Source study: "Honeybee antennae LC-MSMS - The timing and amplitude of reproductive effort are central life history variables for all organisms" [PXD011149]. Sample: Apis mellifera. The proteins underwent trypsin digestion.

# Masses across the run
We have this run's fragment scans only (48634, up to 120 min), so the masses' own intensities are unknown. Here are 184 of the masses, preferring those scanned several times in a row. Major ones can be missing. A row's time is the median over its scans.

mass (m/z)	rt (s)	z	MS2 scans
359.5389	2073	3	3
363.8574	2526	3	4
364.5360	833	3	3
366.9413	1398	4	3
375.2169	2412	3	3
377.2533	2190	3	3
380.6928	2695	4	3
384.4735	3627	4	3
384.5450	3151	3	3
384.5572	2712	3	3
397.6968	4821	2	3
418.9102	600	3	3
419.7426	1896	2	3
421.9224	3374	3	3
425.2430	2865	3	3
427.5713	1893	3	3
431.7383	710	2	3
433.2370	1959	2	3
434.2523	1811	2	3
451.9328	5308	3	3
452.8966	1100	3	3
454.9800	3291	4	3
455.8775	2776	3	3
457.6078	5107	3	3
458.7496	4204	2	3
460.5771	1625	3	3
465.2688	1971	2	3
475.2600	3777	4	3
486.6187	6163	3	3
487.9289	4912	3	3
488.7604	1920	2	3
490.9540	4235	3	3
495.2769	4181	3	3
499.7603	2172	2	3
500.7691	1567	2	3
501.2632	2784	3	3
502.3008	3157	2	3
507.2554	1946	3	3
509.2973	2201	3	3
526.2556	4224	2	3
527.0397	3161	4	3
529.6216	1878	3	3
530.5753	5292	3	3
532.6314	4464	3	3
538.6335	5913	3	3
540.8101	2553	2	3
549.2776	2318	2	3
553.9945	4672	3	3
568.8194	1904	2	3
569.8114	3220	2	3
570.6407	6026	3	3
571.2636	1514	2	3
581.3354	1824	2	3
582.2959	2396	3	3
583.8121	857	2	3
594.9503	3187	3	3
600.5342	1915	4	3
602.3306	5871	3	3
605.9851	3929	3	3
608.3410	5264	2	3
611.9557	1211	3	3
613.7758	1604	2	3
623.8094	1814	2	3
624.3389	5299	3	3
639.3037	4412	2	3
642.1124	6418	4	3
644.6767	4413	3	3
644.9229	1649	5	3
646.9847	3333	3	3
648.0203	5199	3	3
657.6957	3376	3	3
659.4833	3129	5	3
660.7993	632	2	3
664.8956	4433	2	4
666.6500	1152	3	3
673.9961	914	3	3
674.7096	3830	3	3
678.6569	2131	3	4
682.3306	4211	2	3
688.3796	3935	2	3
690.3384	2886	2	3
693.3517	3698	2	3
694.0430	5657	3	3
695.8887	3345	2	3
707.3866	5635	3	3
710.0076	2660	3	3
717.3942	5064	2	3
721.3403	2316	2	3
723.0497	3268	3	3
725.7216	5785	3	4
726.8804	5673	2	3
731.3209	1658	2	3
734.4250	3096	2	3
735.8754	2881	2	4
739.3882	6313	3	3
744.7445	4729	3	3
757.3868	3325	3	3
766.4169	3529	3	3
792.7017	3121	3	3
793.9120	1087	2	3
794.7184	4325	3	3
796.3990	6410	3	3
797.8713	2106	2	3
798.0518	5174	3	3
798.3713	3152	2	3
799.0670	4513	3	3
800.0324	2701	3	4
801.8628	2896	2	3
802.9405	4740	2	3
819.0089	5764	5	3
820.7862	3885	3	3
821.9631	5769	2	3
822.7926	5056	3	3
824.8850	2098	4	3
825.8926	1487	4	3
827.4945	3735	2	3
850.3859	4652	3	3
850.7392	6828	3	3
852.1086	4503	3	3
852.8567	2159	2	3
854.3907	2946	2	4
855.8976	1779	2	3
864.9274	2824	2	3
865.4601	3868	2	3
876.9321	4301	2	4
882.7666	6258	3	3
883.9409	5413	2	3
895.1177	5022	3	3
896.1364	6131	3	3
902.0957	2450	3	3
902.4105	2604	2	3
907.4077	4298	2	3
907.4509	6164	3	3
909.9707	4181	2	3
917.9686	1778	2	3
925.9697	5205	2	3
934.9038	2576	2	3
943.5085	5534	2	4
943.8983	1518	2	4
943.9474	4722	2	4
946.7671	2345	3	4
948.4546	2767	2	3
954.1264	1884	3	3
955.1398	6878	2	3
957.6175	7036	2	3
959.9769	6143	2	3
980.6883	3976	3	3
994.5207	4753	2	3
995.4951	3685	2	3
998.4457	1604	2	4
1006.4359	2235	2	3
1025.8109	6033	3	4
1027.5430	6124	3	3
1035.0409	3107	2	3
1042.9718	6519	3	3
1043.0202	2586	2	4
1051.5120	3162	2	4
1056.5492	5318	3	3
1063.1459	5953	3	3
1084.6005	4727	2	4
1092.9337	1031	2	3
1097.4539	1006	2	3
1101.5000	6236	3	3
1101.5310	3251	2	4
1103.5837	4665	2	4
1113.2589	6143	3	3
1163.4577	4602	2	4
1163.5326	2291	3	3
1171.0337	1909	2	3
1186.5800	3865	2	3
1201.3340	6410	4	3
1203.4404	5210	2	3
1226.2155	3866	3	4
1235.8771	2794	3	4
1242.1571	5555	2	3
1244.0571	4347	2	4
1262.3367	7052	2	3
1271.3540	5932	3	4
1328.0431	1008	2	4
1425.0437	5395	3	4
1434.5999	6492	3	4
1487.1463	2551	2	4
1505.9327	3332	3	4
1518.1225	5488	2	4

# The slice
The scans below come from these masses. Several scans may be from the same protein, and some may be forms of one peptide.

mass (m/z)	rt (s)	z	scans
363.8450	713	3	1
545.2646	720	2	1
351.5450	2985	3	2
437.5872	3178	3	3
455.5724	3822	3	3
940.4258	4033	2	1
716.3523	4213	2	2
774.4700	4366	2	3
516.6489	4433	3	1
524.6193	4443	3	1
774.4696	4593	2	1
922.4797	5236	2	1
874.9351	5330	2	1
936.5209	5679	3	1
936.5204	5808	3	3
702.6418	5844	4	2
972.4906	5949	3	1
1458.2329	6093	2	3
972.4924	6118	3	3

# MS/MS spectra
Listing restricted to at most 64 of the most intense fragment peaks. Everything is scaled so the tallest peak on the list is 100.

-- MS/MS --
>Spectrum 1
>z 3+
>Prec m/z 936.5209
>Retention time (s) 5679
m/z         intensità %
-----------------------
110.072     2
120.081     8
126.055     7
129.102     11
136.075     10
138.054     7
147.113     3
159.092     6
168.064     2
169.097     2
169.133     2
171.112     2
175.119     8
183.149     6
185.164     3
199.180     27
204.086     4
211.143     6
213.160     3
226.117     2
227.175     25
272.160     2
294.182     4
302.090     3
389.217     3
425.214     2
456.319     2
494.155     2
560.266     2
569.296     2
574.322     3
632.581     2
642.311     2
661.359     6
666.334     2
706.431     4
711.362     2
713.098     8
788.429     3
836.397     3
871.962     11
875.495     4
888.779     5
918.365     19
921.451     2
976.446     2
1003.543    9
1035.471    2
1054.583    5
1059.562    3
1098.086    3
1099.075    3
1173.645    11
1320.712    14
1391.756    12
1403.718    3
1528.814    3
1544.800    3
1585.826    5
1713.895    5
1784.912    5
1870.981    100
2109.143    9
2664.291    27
Assignments:
a2+	199.180
b2+	227.175
y13+	1320.712
y14+	1391.756
y12+	1173.645
y10+	1003.543
imm(F)	120.081
y1+	175.119
y7+	661.359
y18+	1784.912
y16+	1585.826
y21++	1054.583
y17+	1713.895
y9+	875.495
y22++	1098.086
y15+	1528.814
y6+	574.322
internal AFGI	389.217
internal LGT	272.160
imm(H)	110.072
Candidates, best first:
- LLLGTDSPIIAQGHAFGIQTLSGTGALR (0.99)
From: Aspartate aminotransferase (LOC727622, A0A7M7MV57)

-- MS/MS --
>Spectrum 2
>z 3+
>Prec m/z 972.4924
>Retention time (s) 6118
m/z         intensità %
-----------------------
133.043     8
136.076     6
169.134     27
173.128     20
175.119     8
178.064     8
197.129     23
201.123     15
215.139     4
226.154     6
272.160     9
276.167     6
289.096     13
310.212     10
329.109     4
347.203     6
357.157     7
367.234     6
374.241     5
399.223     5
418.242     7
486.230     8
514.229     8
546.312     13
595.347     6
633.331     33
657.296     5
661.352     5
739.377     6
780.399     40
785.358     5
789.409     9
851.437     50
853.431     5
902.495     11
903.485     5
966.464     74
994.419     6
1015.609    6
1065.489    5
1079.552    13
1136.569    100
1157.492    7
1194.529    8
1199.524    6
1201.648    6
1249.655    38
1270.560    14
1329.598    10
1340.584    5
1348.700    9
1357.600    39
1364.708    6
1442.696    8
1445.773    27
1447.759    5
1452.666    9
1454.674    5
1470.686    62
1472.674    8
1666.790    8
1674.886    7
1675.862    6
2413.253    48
Assignments:
y11+	1136.569
y9+	966.464
b13+	1470.686
y8+	851.437
y7+	780.399
b12+	1357.600
y12+	1249.655
y6+	633.331
y14+	1445.773
internal PV-CO	169.134
internal PV	197.129
a2+	173.128
b2+	201.123
y10+	1079.552
a12+	1329.598
internal LPV	310.212
b13-H2O+	1452.666
b3+	272.160
b11+	1194.529
a13+	1442.696
y1+	175.119
y4+	418.242
y2+	276.167
internal PVLGLD	595.347
y3+	347.203
imm(Y)	136.076
internal PVLG	367.234
internal LGLD	399.223
b12-NH3+	1340.584
b10+	1065.489
Candidates, best first:
- SLAADDLQNHEYLPVLGLDAFSQAATR (0.99)
From: Aspartate aminotransferase (LOC727622, A0A7M7MV57)

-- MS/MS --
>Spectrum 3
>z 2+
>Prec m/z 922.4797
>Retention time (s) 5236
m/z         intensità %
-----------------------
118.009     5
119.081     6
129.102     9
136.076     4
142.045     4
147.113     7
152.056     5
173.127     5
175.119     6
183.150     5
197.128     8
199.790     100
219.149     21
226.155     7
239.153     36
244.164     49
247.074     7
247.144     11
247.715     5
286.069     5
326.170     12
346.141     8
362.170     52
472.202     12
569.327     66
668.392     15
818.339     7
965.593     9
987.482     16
Assignments:
y5+	569.327
b3+	362.170
y2+	244.164
a2+	219.149
y6+	668.392
internal PLD	326.170
b2+	247.144
y9+	965.593
y1-H2O+	129.102
internal VDM	346.141
internal VP	197.128
y2-H2O+	226.155
internal DM	247.074
y1+	147.113
Candidates, best first:
- FVDMVDGDALIVPLDPK (0.90)
From: Myosin heavy chain 95F isoform X1 (LOC409285, A0A7M7MS99)

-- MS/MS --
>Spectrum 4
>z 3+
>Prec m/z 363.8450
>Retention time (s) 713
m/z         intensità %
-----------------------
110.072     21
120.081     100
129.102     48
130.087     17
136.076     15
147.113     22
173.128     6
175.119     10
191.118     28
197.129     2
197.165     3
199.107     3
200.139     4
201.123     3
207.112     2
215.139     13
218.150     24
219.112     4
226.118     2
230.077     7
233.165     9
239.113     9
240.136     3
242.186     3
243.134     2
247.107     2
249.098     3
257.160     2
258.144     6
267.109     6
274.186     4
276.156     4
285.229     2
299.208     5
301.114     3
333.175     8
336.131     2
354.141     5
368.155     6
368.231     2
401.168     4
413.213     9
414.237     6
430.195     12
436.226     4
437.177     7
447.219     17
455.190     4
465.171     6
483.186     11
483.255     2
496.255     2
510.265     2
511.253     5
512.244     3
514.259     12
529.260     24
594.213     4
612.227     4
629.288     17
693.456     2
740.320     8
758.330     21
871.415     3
Assignments:
imm(F)	120.081
y1-H2O+	129.102
a2+	191.118
y1+	147.113
imm(H)	110.072
y6+	758.330
y5+	629.288
y1-NH3+	130.087
internal LE-CO	215.139
y4+	514.259
internal EDTH	483.186
y3+	413.213
internal TH	239.113
y6-H2O+	740.320
internal THE	368.155
y2-H2O+	258.144
internal HE	267.109
internal DTH	354.141
y2+	276.156
b2+	219.112
internal HE-H2O	249.098
y7+	871.415
internal DTH-H2O	336.131
internal LE	243.134
y3++	207.112
y4-H2O+	496.255
Candidates, best first:
- AFLEDTHEK (0.99)
From: Aspartate aminotransferase (LOC727622, A0A7M7MV57)
Probable co-eluting peptide: KLGDDLNDAK, charge 3, m/z 363.52; its peaks: y2+ 218.150, b2+ 242.186, b3+ 299.208, y3+ 333.175, b4+ 414.237, y4+ 447.219, b5+ 529.260

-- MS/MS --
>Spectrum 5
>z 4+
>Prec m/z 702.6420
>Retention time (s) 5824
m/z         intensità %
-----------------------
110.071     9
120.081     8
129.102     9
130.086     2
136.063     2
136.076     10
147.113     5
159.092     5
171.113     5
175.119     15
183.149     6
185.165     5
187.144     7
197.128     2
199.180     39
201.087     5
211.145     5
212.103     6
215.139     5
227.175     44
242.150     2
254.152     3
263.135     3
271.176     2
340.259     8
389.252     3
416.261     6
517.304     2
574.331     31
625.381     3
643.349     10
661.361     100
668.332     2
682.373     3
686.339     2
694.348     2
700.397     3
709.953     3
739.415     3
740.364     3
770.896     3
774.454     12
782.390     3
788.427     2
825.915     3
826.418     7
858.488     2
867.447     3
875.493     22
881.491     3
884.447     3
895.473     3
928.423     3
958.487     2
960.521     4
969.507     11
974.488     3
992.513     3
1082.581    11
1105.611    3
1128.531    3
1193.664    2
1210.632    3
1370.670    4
The same neutral mass as scan 1, at another charge, but 2 min later. Shared peaks include scan 1's b2+, y1+, y6+, y7+ and y9+.
Assignments:
y7+	661.361
b2+	227.175
a2+	199.180
y6+	574.331
y9+	875.493
y1+	175.119
y7-H2O+	643.349
imm(H)	110.071
imm(F)	120.081
b3+	340.259
internal TL-CO	187.144
y4+	416.261
internal PI-CO	183.149
internal TL	215.139
internal PI	211.145
internal LG	171.113
b7-H2O+	682.373
internal IQ	242.150
internal TL-H2O	197.128
y2-NH3+	271.176
y5+	517.304
Candidates, best first:
- LLLGTDSPIIAQGHAFGIQTLSGTGALR (0.90)
From: Aspartate aminotransferase (LOC727622, A0A7M7MV57)

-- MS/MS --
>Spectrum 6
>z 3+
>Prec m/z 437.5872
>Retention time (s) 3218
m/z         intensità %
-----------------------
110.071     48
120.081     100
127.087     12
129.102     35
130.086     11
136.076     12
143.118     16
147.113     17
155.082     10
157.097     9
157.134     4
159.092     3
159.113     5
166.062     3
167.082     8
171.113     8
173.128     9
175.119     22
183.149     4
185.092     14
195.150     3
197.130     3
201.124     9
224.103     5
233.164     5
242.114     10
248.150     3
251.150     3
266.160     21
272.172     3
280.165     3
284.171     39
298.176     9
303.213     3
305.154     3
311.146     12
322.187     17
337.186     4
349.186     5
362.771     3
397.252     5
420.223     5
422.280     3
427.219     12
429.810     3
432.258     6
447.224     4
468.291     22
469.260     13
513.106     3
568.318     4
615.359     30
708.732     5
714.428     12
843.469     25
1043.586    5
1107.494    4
Assignments:
imm(F)	120.081
imm(H)	110.071
y2+	284.171
y1-H2O+	129.102
y5+	615.359
y4+	468.291
y2-H2O+	266.160
y1+	147.113
internal AIH	322.187
a2+	143.118
internal PS	185.092
internal GP-CO	127.087
y6+	714.428
internal PSIE	427.219
y1-NH3+	130.086
internal GPS	242.114
internal GP	155.082
internal SI-CO	173.128
internal PSI	298.176
internal PS-CO	157.097
internal SI	201.124
b2+	171.113
internal PS-H2O	167.082
y3+	397.252
y9+	1043.586
internal GPS-H2O	224.103
b4-H2O+	337.186
internal EVFA	447.224
internal PSI-H2O	280.165
internal IH	251.150
Candidates, best first:
- LGPSIEVFAIHK (0.99)
From: Aspartate aminotransferase (LOC727622, A0A7M7MV57)

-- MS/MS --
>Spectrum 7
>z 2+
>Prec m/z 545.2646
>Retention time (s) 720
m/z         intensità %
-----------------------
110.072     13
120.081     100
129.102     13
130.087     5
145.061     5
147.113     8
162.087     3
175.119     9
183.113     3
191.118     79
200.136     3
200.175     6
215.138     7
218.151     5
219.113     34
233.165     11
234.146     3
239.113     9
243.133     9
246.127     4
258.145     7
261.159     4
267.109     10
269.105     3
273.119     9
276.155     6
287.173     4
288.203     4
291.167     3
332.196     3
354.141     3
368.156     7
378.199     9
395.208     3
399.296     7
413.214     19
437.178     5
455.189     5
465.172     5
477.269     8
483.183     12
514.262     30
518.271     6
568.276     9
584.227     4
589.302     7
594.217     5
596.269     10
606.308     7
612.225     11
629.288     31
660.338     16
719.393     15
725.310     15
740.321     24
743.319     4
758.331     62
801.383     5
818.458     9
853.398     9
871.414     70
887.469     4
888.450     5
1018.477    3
The same neutral mass as scan 4, in a different charge state and at about the same time. The peaks in common include that scan's b2+, y1+, y2+, y3+, y4+, y5+, y6+ and y7+.
Assignments:
imm(F)	120.081
a2+	191.118
y7+	871.414
y6+	758.331
b2+	219.113
y5+	629.288
y4+	514.262
y6-H2O+	740.321
y3+	413.214
y1-H2O+	129.102
imm(H)	110.072
internal EDTH	483.183
internal FL-CO	233.165
internal HE	267.109
internal LE	243.133
internal TH	239.113
y7-H2O+	853.398
y1+	147.113
internal THE	368.156
internal LE-CO	215.138
y2-H2O+	258.145
y2+	276.155
y1-NH3+	130.087
internal FL	261.159
internal DTH	354.141
b3+	332.196
y8+	1018.477
Candidates, best first:
- AFLEDTHEK (0.99)
From: Aspartate aminotransferase (LOC727622, A0A7M7MV57)

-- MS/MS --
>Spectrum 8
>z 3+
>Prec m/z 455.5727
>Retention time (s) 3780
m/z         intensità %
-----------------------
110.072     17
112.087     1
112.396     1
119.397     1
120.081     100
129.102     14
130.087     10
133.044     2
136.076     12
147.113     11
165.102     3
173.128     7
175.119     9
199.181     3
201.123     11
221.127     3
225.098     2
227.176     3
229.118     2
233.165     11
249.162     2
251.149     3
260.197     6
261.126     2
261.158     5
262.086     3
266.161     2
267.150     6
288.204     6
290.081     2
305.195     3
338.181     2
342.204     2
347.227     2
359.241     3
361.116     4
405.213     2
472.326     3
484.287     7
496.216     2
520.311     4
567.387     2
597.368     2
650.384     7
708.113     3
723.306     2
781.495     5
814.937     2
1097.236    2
Assignments:
imm(F)	120.081
imm(H)	110.072
y1-H2O+	129.102
y1+	147.113
internal SL	201.123
y1-NH3+	130.087
y4+	484.287
internal SL-CO	173.128
y2+	260.197
a2+	267.150
y7+	781.495
internal C(cam)EA	361.116
internal LL	227.176
internal LH	251.149
internal C(cam)E-CO	262.086
internal LL-CO	199.181
y3+	347.227
y5+	597.368
internal C(cam)E	290.081
imm(C(cam))	133.044
internal HS	225.098
internal LHS	338.181
Candidates, best first:
- FFC(cam)EALLHSLK (0.95)
From: Myosin heavy chain 95F isoform X1 (LOC409285, A0A7M7MS99)

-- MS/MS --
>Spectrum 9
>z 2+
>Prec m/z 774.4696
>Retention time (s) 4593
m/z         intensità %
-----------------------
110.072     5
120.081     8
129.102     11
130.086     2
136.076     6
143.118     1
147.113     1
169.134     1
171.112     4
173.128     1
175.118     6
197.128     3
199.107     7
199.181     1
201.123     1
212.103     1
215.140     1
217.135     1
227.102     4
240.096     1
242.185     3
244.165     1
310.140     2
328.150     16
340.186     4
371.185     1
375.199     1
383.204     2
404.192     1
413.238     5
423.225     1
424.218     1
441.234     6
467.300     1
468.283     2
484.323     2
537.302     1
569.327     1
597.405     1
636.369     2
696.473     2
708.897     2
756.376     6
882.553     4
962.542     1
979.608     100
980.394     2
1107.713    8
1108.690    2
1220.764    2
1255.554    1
Assignments:
y8+	979.608
b3+	328.150
y9+	1107.713
b2+	199.107
b4+	441.234
y1+	175.118
a4+	413.238
a2+	171.112
internal PEL	340.186
y7+	882.553
internal PE	227.102
internal PV	197.128
internal LK	242.185
y6+	696.473
b3-H2O+	310.140
y4+	484.323
internal PWV	383.204
internal PELK	468.283
internal PV-CO	169.134
b5+	569.327
b4-H2O+	423.225
y5+	597.405
y4-NH3+	467.300
Candidates, best first:
- TPELKPWVLPVIR (0.99)
From: Aspartate aminotransferase (LOC727622, A0A7M7MV57)

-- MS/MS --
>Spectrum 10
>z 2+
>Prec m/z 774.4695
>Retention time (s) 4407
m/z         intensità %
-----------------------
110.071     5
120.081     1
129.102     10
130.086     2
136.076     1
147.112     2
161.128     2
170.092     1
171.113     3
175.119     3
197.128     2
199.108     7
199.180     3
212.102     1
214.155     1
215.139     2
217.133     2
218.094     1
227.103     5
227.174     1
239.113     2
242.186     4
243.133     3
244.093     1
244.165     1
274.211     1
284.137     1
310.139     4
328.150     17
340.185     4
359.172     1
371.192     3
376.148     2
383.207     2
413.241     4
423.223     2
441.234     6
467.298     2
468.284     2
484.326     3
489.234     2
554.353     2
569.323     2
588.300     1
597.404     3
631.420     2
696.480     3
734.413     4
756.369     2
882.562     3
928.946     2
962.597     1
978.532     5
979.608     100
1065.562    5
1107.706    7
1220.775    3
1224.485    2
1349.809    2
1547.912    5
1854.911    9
Same precursor as scan 9, but 3 min earlier. Recurring here: that scan's b5+, y1+, y4+, y5+, y6+, y7+, y8+ and y9+.
Assignments:
y8+	979.608
b3+	328.150
y9+	1107.706
b2+	199.108
b4+	441.234
internal PE	227.103
internal PEL	340.185
a4+	413.241
internal LK	242.186
b3-H2O+	310.139
y7+	882.562
y1+	175.119
y4+	484.326
internal EL	243.133
a2+	171.113
y5+	597.404
y6+	696.480
y10+	1220.775
y4-NH3+	467.298
y11+	1349.809
internal PWV	383.207
internal EL-CO	215.139
internal PV	197.128
internal PELK	468.284
b4-H2O+	423.223
b5+	569.323
y9++	554.353
internal PW	284.137
y8-NH3+	962.597
Candidates, best first:
- TPELKPWVLPVIR (0.99)
From: Aspartate aminotransferase (LOC727622, A0A7M7MV57)

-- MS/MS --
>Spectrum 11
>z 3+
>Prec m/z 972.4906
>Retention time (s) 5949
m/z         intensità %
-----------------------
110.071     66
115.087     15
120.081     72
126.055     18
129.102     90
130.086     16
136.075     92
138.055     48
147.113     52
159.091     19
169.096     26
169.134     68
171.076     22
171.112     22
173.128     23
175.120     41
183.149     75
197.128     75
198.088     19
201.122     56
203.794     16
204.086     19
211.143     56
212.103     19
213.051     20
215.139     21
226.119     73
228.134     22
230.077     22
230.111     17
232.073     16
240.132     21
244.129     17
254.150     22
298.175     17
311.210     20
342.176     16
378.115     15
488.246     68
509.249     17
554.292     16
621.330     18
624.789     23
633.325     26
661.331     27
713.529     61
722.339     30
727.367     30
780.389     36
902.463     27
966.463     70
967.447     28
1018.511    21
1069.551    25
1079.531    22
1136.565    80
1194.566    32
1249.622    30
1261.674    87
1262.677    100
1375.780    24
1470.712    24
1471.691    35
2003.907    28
The same precursor as scan 2, but 3 min earlier. The peaks in common include scan 2's b2+, b13+, y1+, y6+, y7+, y9+, y10+ and y11+.
Assignments:
imm(Y)	136.075
y11+	1136.565
internal AAT-H2O	226.119
imm(F)	120.081
y9+	966.463
imm(H)	110.071
b2+	201.122
y1+	175.120
y7+	780.389
b23++	1249.622
y6+	633.325
b13+	1470.712
a2+	173.128
y10+	1079.531
b3-H2O+	254.150
internal AAT	244.129
Candidates, best first:
- SLAADDLQNHEYLPVLGLDAFSQAATR (0.90)
From: Aspartate aminotransferase (LOC727622, A0A7M7MV57)

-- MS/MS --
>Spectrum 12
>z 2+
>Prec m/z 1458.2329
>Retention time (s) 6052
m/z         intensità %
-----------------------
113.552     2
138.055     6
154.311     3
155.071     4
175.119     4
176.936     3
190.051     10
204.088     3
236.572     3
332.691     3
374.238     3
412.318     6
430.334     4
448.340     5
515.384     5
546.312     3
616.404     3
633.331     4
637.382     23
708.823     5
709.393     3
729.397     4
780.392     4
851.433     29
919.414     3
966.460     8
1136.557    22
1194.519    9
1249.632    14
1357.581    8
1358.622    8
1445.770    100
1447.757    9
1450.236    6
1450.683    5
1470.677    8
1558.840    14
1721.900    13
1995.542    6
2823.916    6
The same neutral mass as scan 11, at another charge, but 2 min later. The peaks in common include that scan's y1+, y6+, y7+, y9+ and y11+.
Assignments:
y14+	1445.770
y8+	851.433
y11+	1136.557
y12+	1249.632
y15+	1558.840
y16+	1721.900
b11+	1194.519
b13+	1470.677
y9+	966.460
b12+	1357.581
y7+	780.392
y1+	175.119
y6+	633.331
Candidates, best first:
- SLAADDLQNHEYLPVLGLDAFSQAATR (0.90)
From: Aspartate aminotransferase (LOC727622, A0A7M7MV57)

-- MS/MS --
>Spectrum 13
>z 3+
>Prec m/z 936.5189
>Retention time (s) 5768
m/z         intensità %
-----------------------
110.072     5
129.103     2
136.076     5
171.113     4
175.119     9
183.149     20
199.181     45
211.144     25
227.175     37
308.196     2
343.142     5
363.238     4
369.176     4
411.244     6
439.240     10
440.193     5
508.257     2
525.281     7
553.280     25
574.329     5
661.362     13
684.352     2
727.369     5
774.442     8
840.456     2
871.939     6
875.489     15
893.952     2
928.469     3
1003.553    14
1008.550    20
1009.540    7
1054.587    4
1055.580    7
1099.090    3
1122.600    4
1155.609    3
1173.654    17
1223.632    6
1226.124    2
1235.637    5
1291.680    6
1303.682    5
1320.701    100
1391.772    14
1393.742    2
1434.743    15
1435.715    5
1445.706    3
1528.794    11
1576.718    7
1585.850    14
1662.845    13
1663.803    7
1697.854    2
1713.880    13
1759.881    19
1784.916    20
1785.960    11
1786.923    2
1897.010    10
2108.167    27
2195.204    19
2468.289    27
The same neutral mass as scan 5, at another charge. The peaks in common include scan 5's b2+, y1+, y6+, y7+ and y9+.
Assignments:
a2+	199.181
b2+	227.175
y21+	2108.167
y25+	2468.289
internal PI	211.144
b20-H2O++	1008.550
y18+	1784.916
internal PI-CO	183.149
y22+	2195.204
y12+	1173.654
y9+	875.489
y10+	1003.553
y14+	1391.772
y16+	1585.850
y17+	1713.880
y7+	661.362
y15+	1528.794
y1+	175.119
y8+	774.442
y13-NH3+	1303.682
y6+	574.329
imm(H)	110.072
y21++	1054.587
internal LG	171.113
y23++	1155.609
y25-NH3++	1226.124
Candidates, best first:
- LLLGTDSPIIAQGHAFGIQTLSGTGALR (0.99)
From: Aspartate aminotransferase (LOC727622, A0A7M7MV57)

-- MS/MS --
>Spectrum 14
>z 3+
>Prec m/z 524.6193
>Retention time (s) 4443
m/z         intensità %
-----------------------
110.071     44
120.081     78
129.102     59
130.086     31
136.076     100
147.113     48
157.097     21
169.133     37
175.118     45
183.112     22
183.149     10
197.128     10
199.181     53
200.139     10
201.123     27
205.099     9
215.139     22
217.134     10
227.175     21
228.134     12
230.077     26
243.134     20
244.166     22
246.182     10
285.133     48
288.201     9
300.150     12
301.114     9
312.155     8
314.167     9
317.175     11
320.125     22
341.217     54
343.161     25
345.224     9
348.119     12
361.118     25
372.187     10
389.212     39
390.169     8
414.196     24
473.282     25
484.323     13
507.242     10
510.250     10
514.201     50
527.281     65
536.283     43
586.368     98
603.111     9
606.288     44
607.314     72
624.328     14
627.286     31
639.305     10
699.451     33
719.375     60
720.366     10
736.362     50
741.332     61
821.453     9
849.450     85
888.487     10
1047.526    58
Assignments:
y8+	849.450
imm(F)	120.081
y6+	607.314
b5+	527.281
y1-H2O+	129.102
a2+	199.181
y7+	736.362
y1+	147.113
y5+	536.283
y4+	389.212
y1-NH3+	130.086
y2-NH3+	201.123
internal LDAN	414.196
b2+	227.175
b6+	624.328
y4-NH3+	372.187
y2-H2O+	200.139
internal DAN	301.114
Candidates, best first:
- ILDANPVLEAFGNAK (0.99)
From: Myosin heavy chain 95F isoform X1 (LOC409285, A0A7M7MS99)
Probable co-eluting peptide: FHGGDINILNDMVK, charge 3, m/z 524.93; its peaks: y2+ 246.182, b2+ 285.133, b5+ 514.201, y5+ 606.288, b6+ 627.286, y6+ 719.375, b7+ 741.332

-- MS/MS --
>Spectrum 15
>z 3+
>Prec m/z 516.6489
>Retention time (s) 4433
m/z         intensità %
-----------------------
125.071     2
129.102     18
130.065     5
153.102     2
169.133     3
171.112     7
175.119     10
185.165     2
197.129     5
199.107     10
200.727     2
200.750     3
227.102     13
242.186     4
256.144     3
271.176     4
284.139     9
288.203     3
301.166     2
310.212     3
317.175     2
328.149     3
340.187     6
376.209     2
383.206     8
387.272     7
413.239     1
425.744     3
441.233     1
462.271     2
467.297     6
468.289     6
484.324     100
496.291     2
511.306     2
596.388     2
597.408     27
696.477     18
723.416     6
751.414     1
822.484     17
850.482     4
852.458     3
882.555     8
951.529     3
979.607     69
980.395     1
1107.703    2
The same neutral mass as scan 9, in a different charge state, but 3 min earlier. The peaks in common include that scan's b4+, y1+, y4+, y5+, y6+, y7+, y8+ and y9+.
Assignments:
y4+	484.324
y8+	979.607
y5+	597.408
y6+	696.477
internal PE	227.102
b2+	199.107
y1+	175.119
internal PW	284.139
y7+	882.555
internal PWV	383.206
a2+	171.112
y3+	387.272
y4-NH3+	467.297
internal PEL	340.187
internal PV	197.129
internal LK	242.186
y2-NH3+	271.176
internal PW-CO	256.144
y2+	288.203
b3+	328.149
internal PV-CO	169.133
b7+	852.458
internal VLP	310.212
b8+	951.529
internal PWVL	496.291
internal KPWV	511.306
y9+	1107.703
internal PELKPW	751.414
a4+	413.239
b4+	441.233
Candidates, best first:
- TPELKPWVLPVIR (0.99)
From: Aspartate aminotransferase (LOC727622, A0A7M7MV57)

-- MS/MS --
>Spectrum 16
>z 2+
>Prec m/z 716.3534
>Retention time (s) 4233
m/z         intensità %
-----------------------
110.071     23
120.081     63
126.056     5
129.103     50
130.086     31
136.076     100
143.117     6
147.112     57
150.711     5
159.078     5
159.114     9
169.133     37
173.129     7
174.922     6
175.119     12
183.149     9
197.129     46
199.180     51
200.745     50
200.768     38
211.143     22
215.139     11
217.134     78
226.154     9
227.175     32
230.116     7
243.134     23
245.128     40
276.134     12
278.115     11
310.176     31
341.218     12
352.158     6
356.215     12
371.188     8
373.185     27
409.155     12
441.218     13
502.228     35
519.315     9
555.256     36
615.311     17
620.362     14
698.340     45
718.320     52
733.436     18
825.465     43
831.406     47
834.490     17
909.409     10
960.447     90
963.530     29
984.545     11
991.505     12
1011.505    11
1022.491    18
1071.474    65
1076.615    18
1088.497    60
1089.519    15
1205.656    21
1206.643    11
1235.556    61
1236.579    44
Assignments:
imm(Y)	136.076
y7+	960.447
internal PF-CO	217.134
y8-NH3+	1071.474
imm(F)	120.081
y9+	1235.556
y8+	1088.497
y1+	147.112
y5+	718.320
y1-H2O+	129.103
y6+	831.406
b2+	197.129
internal PF	245.128
a2+	169.133
y4+	555.256
internal PFQE	502.228
y1-NH3+	130.086
y2+	310.176
internal PFQ	373.185
internal EL	243.134
internal PFQEL	615.311
y3+	441.218
internal YNM	409.155
internal FQ	276.134
internal YN	278.115
internal EL-CO	215.139
Candidates, best first:
- VPFQELYNMYK (0.99)
From: Myosin heavy chain 95F isoform X1 (LOC409285, A0A7M7MS99)

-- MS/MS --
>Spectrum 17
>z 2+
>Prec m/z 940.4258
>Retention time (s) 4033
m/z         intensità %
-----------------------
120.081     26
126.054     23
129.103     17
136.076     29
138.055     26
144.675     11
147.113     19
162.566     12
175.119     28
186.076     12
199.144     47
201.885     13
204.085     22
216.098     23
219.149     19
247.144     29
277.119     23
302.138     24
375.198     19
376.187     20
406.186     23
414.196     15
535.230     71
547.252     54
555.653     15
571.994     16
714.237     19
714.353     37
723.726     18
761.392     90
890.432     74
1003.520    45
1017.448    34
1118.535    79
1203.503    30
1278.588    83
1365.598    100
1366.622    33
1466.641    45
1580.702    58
Assignments:
y11+	1365.598
y6+	761.392
y10+	1278.588
y9+	1118.535
y7+	890.432
y4+	535.230
y13+	1580.702
y8+	1003.520
y12+	1466.641
y1+	175.119
internal NT	216.098
y3+	406.186
b4+	414.196
Candidates, best first:
- DAINTSC(cam)DIELLEAC(cam)R (0.99)
From: Myosin heavy chain 95F isoform X1 (LOC409285, A0A7M7MS99)

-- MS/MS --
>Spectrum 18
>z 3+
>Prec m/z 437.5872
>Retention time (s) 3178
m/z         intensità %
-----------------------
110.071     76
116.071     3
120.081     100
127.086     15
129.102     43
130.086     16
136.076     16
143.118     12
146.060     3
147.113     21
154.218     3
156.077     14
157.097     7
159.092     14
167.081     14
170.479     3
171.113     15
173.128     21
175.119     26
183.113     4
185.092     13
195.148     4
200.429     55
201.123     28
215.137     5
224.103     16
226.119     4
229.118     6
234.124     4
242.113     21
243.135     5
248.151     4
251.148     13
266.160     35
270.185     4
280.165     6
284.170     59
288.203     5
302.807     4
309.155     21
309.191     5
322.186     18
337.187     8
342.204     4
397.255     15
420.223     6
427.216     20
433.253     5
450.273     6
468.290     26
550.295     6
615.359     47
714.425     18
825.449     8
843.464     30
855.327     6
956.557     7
Same precursor as scan 6. Shared peaks include that scan's b2+, y1+, y2+, y3+, y5+ and y6+.
Assignments:
imm(F)	120.081
imm(H)	110.071
y2+	284.170
y5+	615.359
y1-H2O+	129.102
y2-H2O+	266.160
b8+	843.464
internal SI	201.123
y1+	147.113
internal GPS	242.113
internal SI-CO	173.128
internal PSIE	427.216
y6+	714.425
internal AIH	322.186
internal GPS-H2O	224.103
y1-NH3+	130.086
y3+	397.255
b2+	171.113
internal PS-H2O	167.081
internal PS	185.092
internal IH	251.148
a2+	143.118
b8-H2O+	825.449
b4-H2O+	337.187
y8+	956.557
internal PS-CO	157.097
internal EV	229.118
b5-H2O+	450.273
internal IE	243.135
internal IE-CO	215.137
internal IEV	342.204
internal SI-H2O	183.113
Candidates, best first:
- LGPSIEVFAIHK (0.99)
From: Aspartate aminotransferase (LOC727622, A0A7M7MV57)

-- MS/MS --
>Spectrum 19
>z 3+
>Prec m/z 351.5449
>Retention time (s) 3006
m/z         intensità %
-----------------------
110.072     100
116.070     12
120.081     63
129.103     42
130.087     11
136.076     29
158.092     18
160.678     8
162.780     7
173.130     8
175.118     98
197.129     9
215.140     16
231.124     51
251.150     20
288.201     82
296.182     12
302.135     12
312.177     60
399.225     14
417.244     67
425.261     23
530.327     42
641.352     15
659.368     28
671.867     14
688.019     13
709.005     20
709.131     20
Assignments:
imm(H)	110.072
y1+	175.118
y2+	288.201
y3+	417.244
y4+	530.327
b2++	129.103
y5+	659.368
y1-NH3+	158.092
Candidates, best first:
- KKHEIEIR (0.99)
From: Myosin heavy chain 95F isoform X1 (LOC409285, A0A7M7MS99)

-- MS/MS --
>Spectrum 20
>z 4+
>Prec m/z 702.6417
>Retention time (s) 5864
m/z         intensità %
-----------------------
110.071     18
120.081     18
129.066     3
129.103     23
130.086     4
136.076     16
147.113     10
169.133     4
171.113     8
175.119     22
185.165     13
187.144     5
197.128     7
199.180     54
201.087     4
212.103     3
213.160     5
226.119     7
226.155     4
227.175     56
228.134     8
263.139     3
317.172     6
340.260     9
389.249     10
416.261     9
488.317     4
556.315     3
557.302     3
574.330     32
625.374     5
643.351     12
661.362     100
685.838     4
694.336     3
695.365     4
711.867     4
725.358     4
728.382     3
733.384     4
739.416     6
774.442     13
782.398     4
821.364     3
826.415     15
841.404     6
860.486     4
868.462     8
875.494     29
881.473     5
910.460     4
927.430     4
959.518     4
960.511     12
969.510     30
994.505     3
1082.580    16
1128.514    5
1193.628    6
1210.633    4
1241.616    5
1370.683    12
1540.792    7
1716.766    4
Same precursor as scan 5. The peaks in common include that scan's b2+, b3+, y1+, y4+, y6+, y7+ and y9+.
Assignments:
y7+	661.362
b2+	227.175
a2+	199.180
y6+	574.330
y9+	875.494
y1+	175.119
imm(F)	120.081
imm(H)	110.071
y8+	774.442
y7-H2O+	643.351
y4+	416.261
b3+	340.260
internal LG	171.113
y6-NH3+	557.302
y6-H2O+	556.315
internal GA	129.066
Candidates, best first:
- LLLGTDSPIIAQGHAFGIQTLSGTGALR (0.90)
From: Aspartate aminotransferase (LOC727622, A0A7M7MV57)

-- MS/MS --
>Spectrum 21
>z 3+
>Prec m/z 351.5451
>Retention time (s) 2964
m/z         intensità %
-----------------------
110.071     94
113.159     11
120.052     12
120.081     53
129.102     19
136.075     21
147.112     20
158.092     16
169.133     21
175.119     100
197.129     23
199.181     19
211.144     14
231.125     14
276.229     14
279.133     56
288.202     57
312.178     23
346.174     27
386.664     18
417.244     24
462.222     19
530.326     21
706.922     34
Same precursor as scan 19. Recurring here: scan 19's b2++, y1+, y2+, y3+ and y4+.
Assignments:
y1+	175.119
imm(H)	110.071
y2+	288.202
y3+	417.244
y4+	530.326
b2++	129.102
y1-NH3+	158.092
Candidates, best first:
- KKHEIEIR (0.99)
From: Myosin heavy chain 95F isoform X1 (LOC409285, A0A7M7MS99)

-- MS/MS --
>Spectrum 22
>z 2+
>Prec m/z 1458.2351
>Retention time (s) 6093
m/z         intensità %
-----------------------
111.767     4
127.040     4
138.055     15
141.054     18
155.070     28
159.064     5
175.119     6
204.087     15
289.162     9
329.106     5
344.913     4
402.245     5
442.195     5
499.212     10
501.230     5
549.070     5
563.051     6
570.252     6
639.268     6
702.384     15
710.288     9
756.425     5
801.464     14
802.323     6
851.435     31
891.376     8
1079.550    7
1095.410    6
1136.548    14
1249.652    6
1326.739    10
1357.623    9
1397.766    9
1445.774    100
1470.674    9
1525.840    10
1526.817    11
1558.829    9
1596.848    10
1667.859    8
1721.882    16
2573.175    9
Same neutral mass as scan 2, in a different charge state and at about the same time. The peaks in common include scan 2's b12+, b13+, y1+, y8+, y10+, y11+, y12+ and y14+.
Assignments:
y14+	1445.774
y8+	851.435
y11+	1136.548
y15+	1558.829
b12+	1357.623
b13+	1470.674
y10+	1079.550
y12+	1249.652
y1+	175.119
Candidates, best first:
- SLAADDLQNHEYLPVLGLDAFSQAATR (0.90)
From: Aspartate aminotransferase (LOC727622, A0A7M7MV57)

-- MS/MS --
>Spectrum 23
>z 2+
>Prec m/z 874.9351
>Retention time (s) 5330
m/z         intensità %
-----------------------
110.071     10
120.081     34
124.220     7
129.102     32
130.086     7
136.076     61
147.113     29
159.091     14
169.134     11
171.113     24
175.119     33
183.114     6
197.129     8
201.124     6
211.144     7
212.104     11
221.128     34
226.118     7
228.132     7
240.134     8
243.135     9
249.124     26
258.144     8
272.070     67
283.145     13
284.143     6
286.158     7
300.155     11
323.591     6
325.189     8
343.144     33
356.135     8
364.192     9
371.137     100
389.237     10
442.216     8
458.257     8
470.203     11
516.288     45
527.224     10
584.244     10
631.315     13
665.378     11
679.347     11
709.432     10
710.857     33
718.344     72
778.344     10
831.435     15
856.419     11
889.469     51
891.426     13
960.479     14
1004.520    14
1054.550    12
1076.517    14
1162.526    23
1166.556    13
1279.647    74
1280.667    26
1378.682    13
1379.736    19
Assignments:
b3+	371.137
y11+	1279.647
b2+	272.070
imm(Y)	136.076
y7+	889.469
a3+	343.144
y1-H2O+	129.102
y1+	147.113
y11-H2O++	631.315
b4+	470.203
y5+	665.378
b6+	584.244
b5+	527.224
imm(H)	110.071
y3+	389.237
y2-H2O+	258.144
y1-NH3+	130.086
Candidates, best first:
- C(cam)Q(-nh3)VVGGYISHYLLEK (0.75)
From: Myosin heavy chain 95F isoform X1 (LOC409285, A0A7M7MS99), if the peptide is right

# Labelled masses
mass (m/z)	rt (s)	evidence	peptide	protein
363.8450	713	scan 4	AFLEDTHEK	Aspartate aminotransferase (A0A7M7MV57)
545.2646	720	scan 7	AFLEDTHEK	Aspartate aminotransferase (A0A7M7MV57)
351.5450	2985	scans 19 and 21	KKHEIEIR	Myosin heavy chain 95F isoform X1 (A0A7M7MS99)
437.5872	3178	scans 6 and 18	LGPSIEVFAIHK	Aspartate aminotransferase (A0A7M7MV57)
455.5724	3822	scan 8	FFC(cam)EALLHSLK	Myosin heavy chain 95F isoform X1 (A0A7M7MS99)
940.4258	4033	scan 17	DAINTSC(cam)DIELLEAC(cam)R	Myosin heavy chain 95F isoform X1 (A0A7M7MS99)
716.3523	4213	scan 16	VPFQELYNMYK	Myosin heavy chain 95F isoform X1 (A0A7M7MS99)
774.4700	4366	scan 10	TPELKPWVLPVIR	Aspartate aminotransferase (A0A7M7MV57)
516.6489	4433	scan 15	TPELKPWVLPVIR	Aspartate aminotransferase (A0A7M7MV57)
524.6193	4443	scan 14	ILDANPVLEAFGNAK	Myosin heavy chain 95F isoform X1 (A0A7M7MS99)
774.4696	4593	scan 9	TPELKPWVLPVIR	Aspartate aminotransferase (A0A7M7MV57)
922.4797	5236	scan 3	FVDMVDGDALIVPLDPK	Myosin heavy chain 95F isoform X1 (A0A7M7MS99)
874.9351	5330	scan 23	C(cam)Q(-nh3)VVGGYISHYLLEK (uncertain)	Myosin heavy chain 95F isoform X1 (A0A7M7MS99), if the peptide is right
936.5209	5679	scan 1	LLLGTDSPIIAQGHAFGIQTLSGTGALR	Aspartate aminotransferase (A0A7M7MV57)
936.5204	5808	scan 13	LLLGTDSPIIAQGHAFGIQTLSGTGALR	Aspartate aminotransferase (A0A7M7MV57)
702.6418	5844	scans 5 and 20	LLLGTDSPIIAQGHAFGIQTLSGTGALR	Aspartate aminotransferase (A0A7M7MV57)
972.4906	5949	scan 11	SLAADDLQNHEYLPVLGLDAFSQAATR	Aspartate aminotransferase (A0A7M7MV57)
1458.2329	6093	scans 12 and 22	SLAADDLQNHEYLPVLGLDAFSQAATR	Aspartate aminotransferase (A0A7M7MV57)
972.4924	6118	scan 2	SLAADDLQNHEYLPVLGLDAFSQAATR	Aspartate aminotransferase (A0A7M7MV57)

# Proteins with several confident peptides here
- Scans 1, 2, 4, 5, 6, 7, 9, 10, 11, 12, 13, 15, 18, 20 and 22: 5 peptides of Aspartate aminotransferase (LOC727622, A0A7M7MV57). These scans cover residues 10-30, 41-53 and 58-112 of its 414 residues.
- Scans 3, 8, 14, 16, 17, 19 and 21: 6 peptides of Myosin heavy chain 95F isoform X1 (LOC409285, A0A7M7MS99). These scans cover residues 37-53, 198-212, 723-733, 747-757, 973-980 and 1091-1106 of its 1263 residues. Scan 23 may belong here too.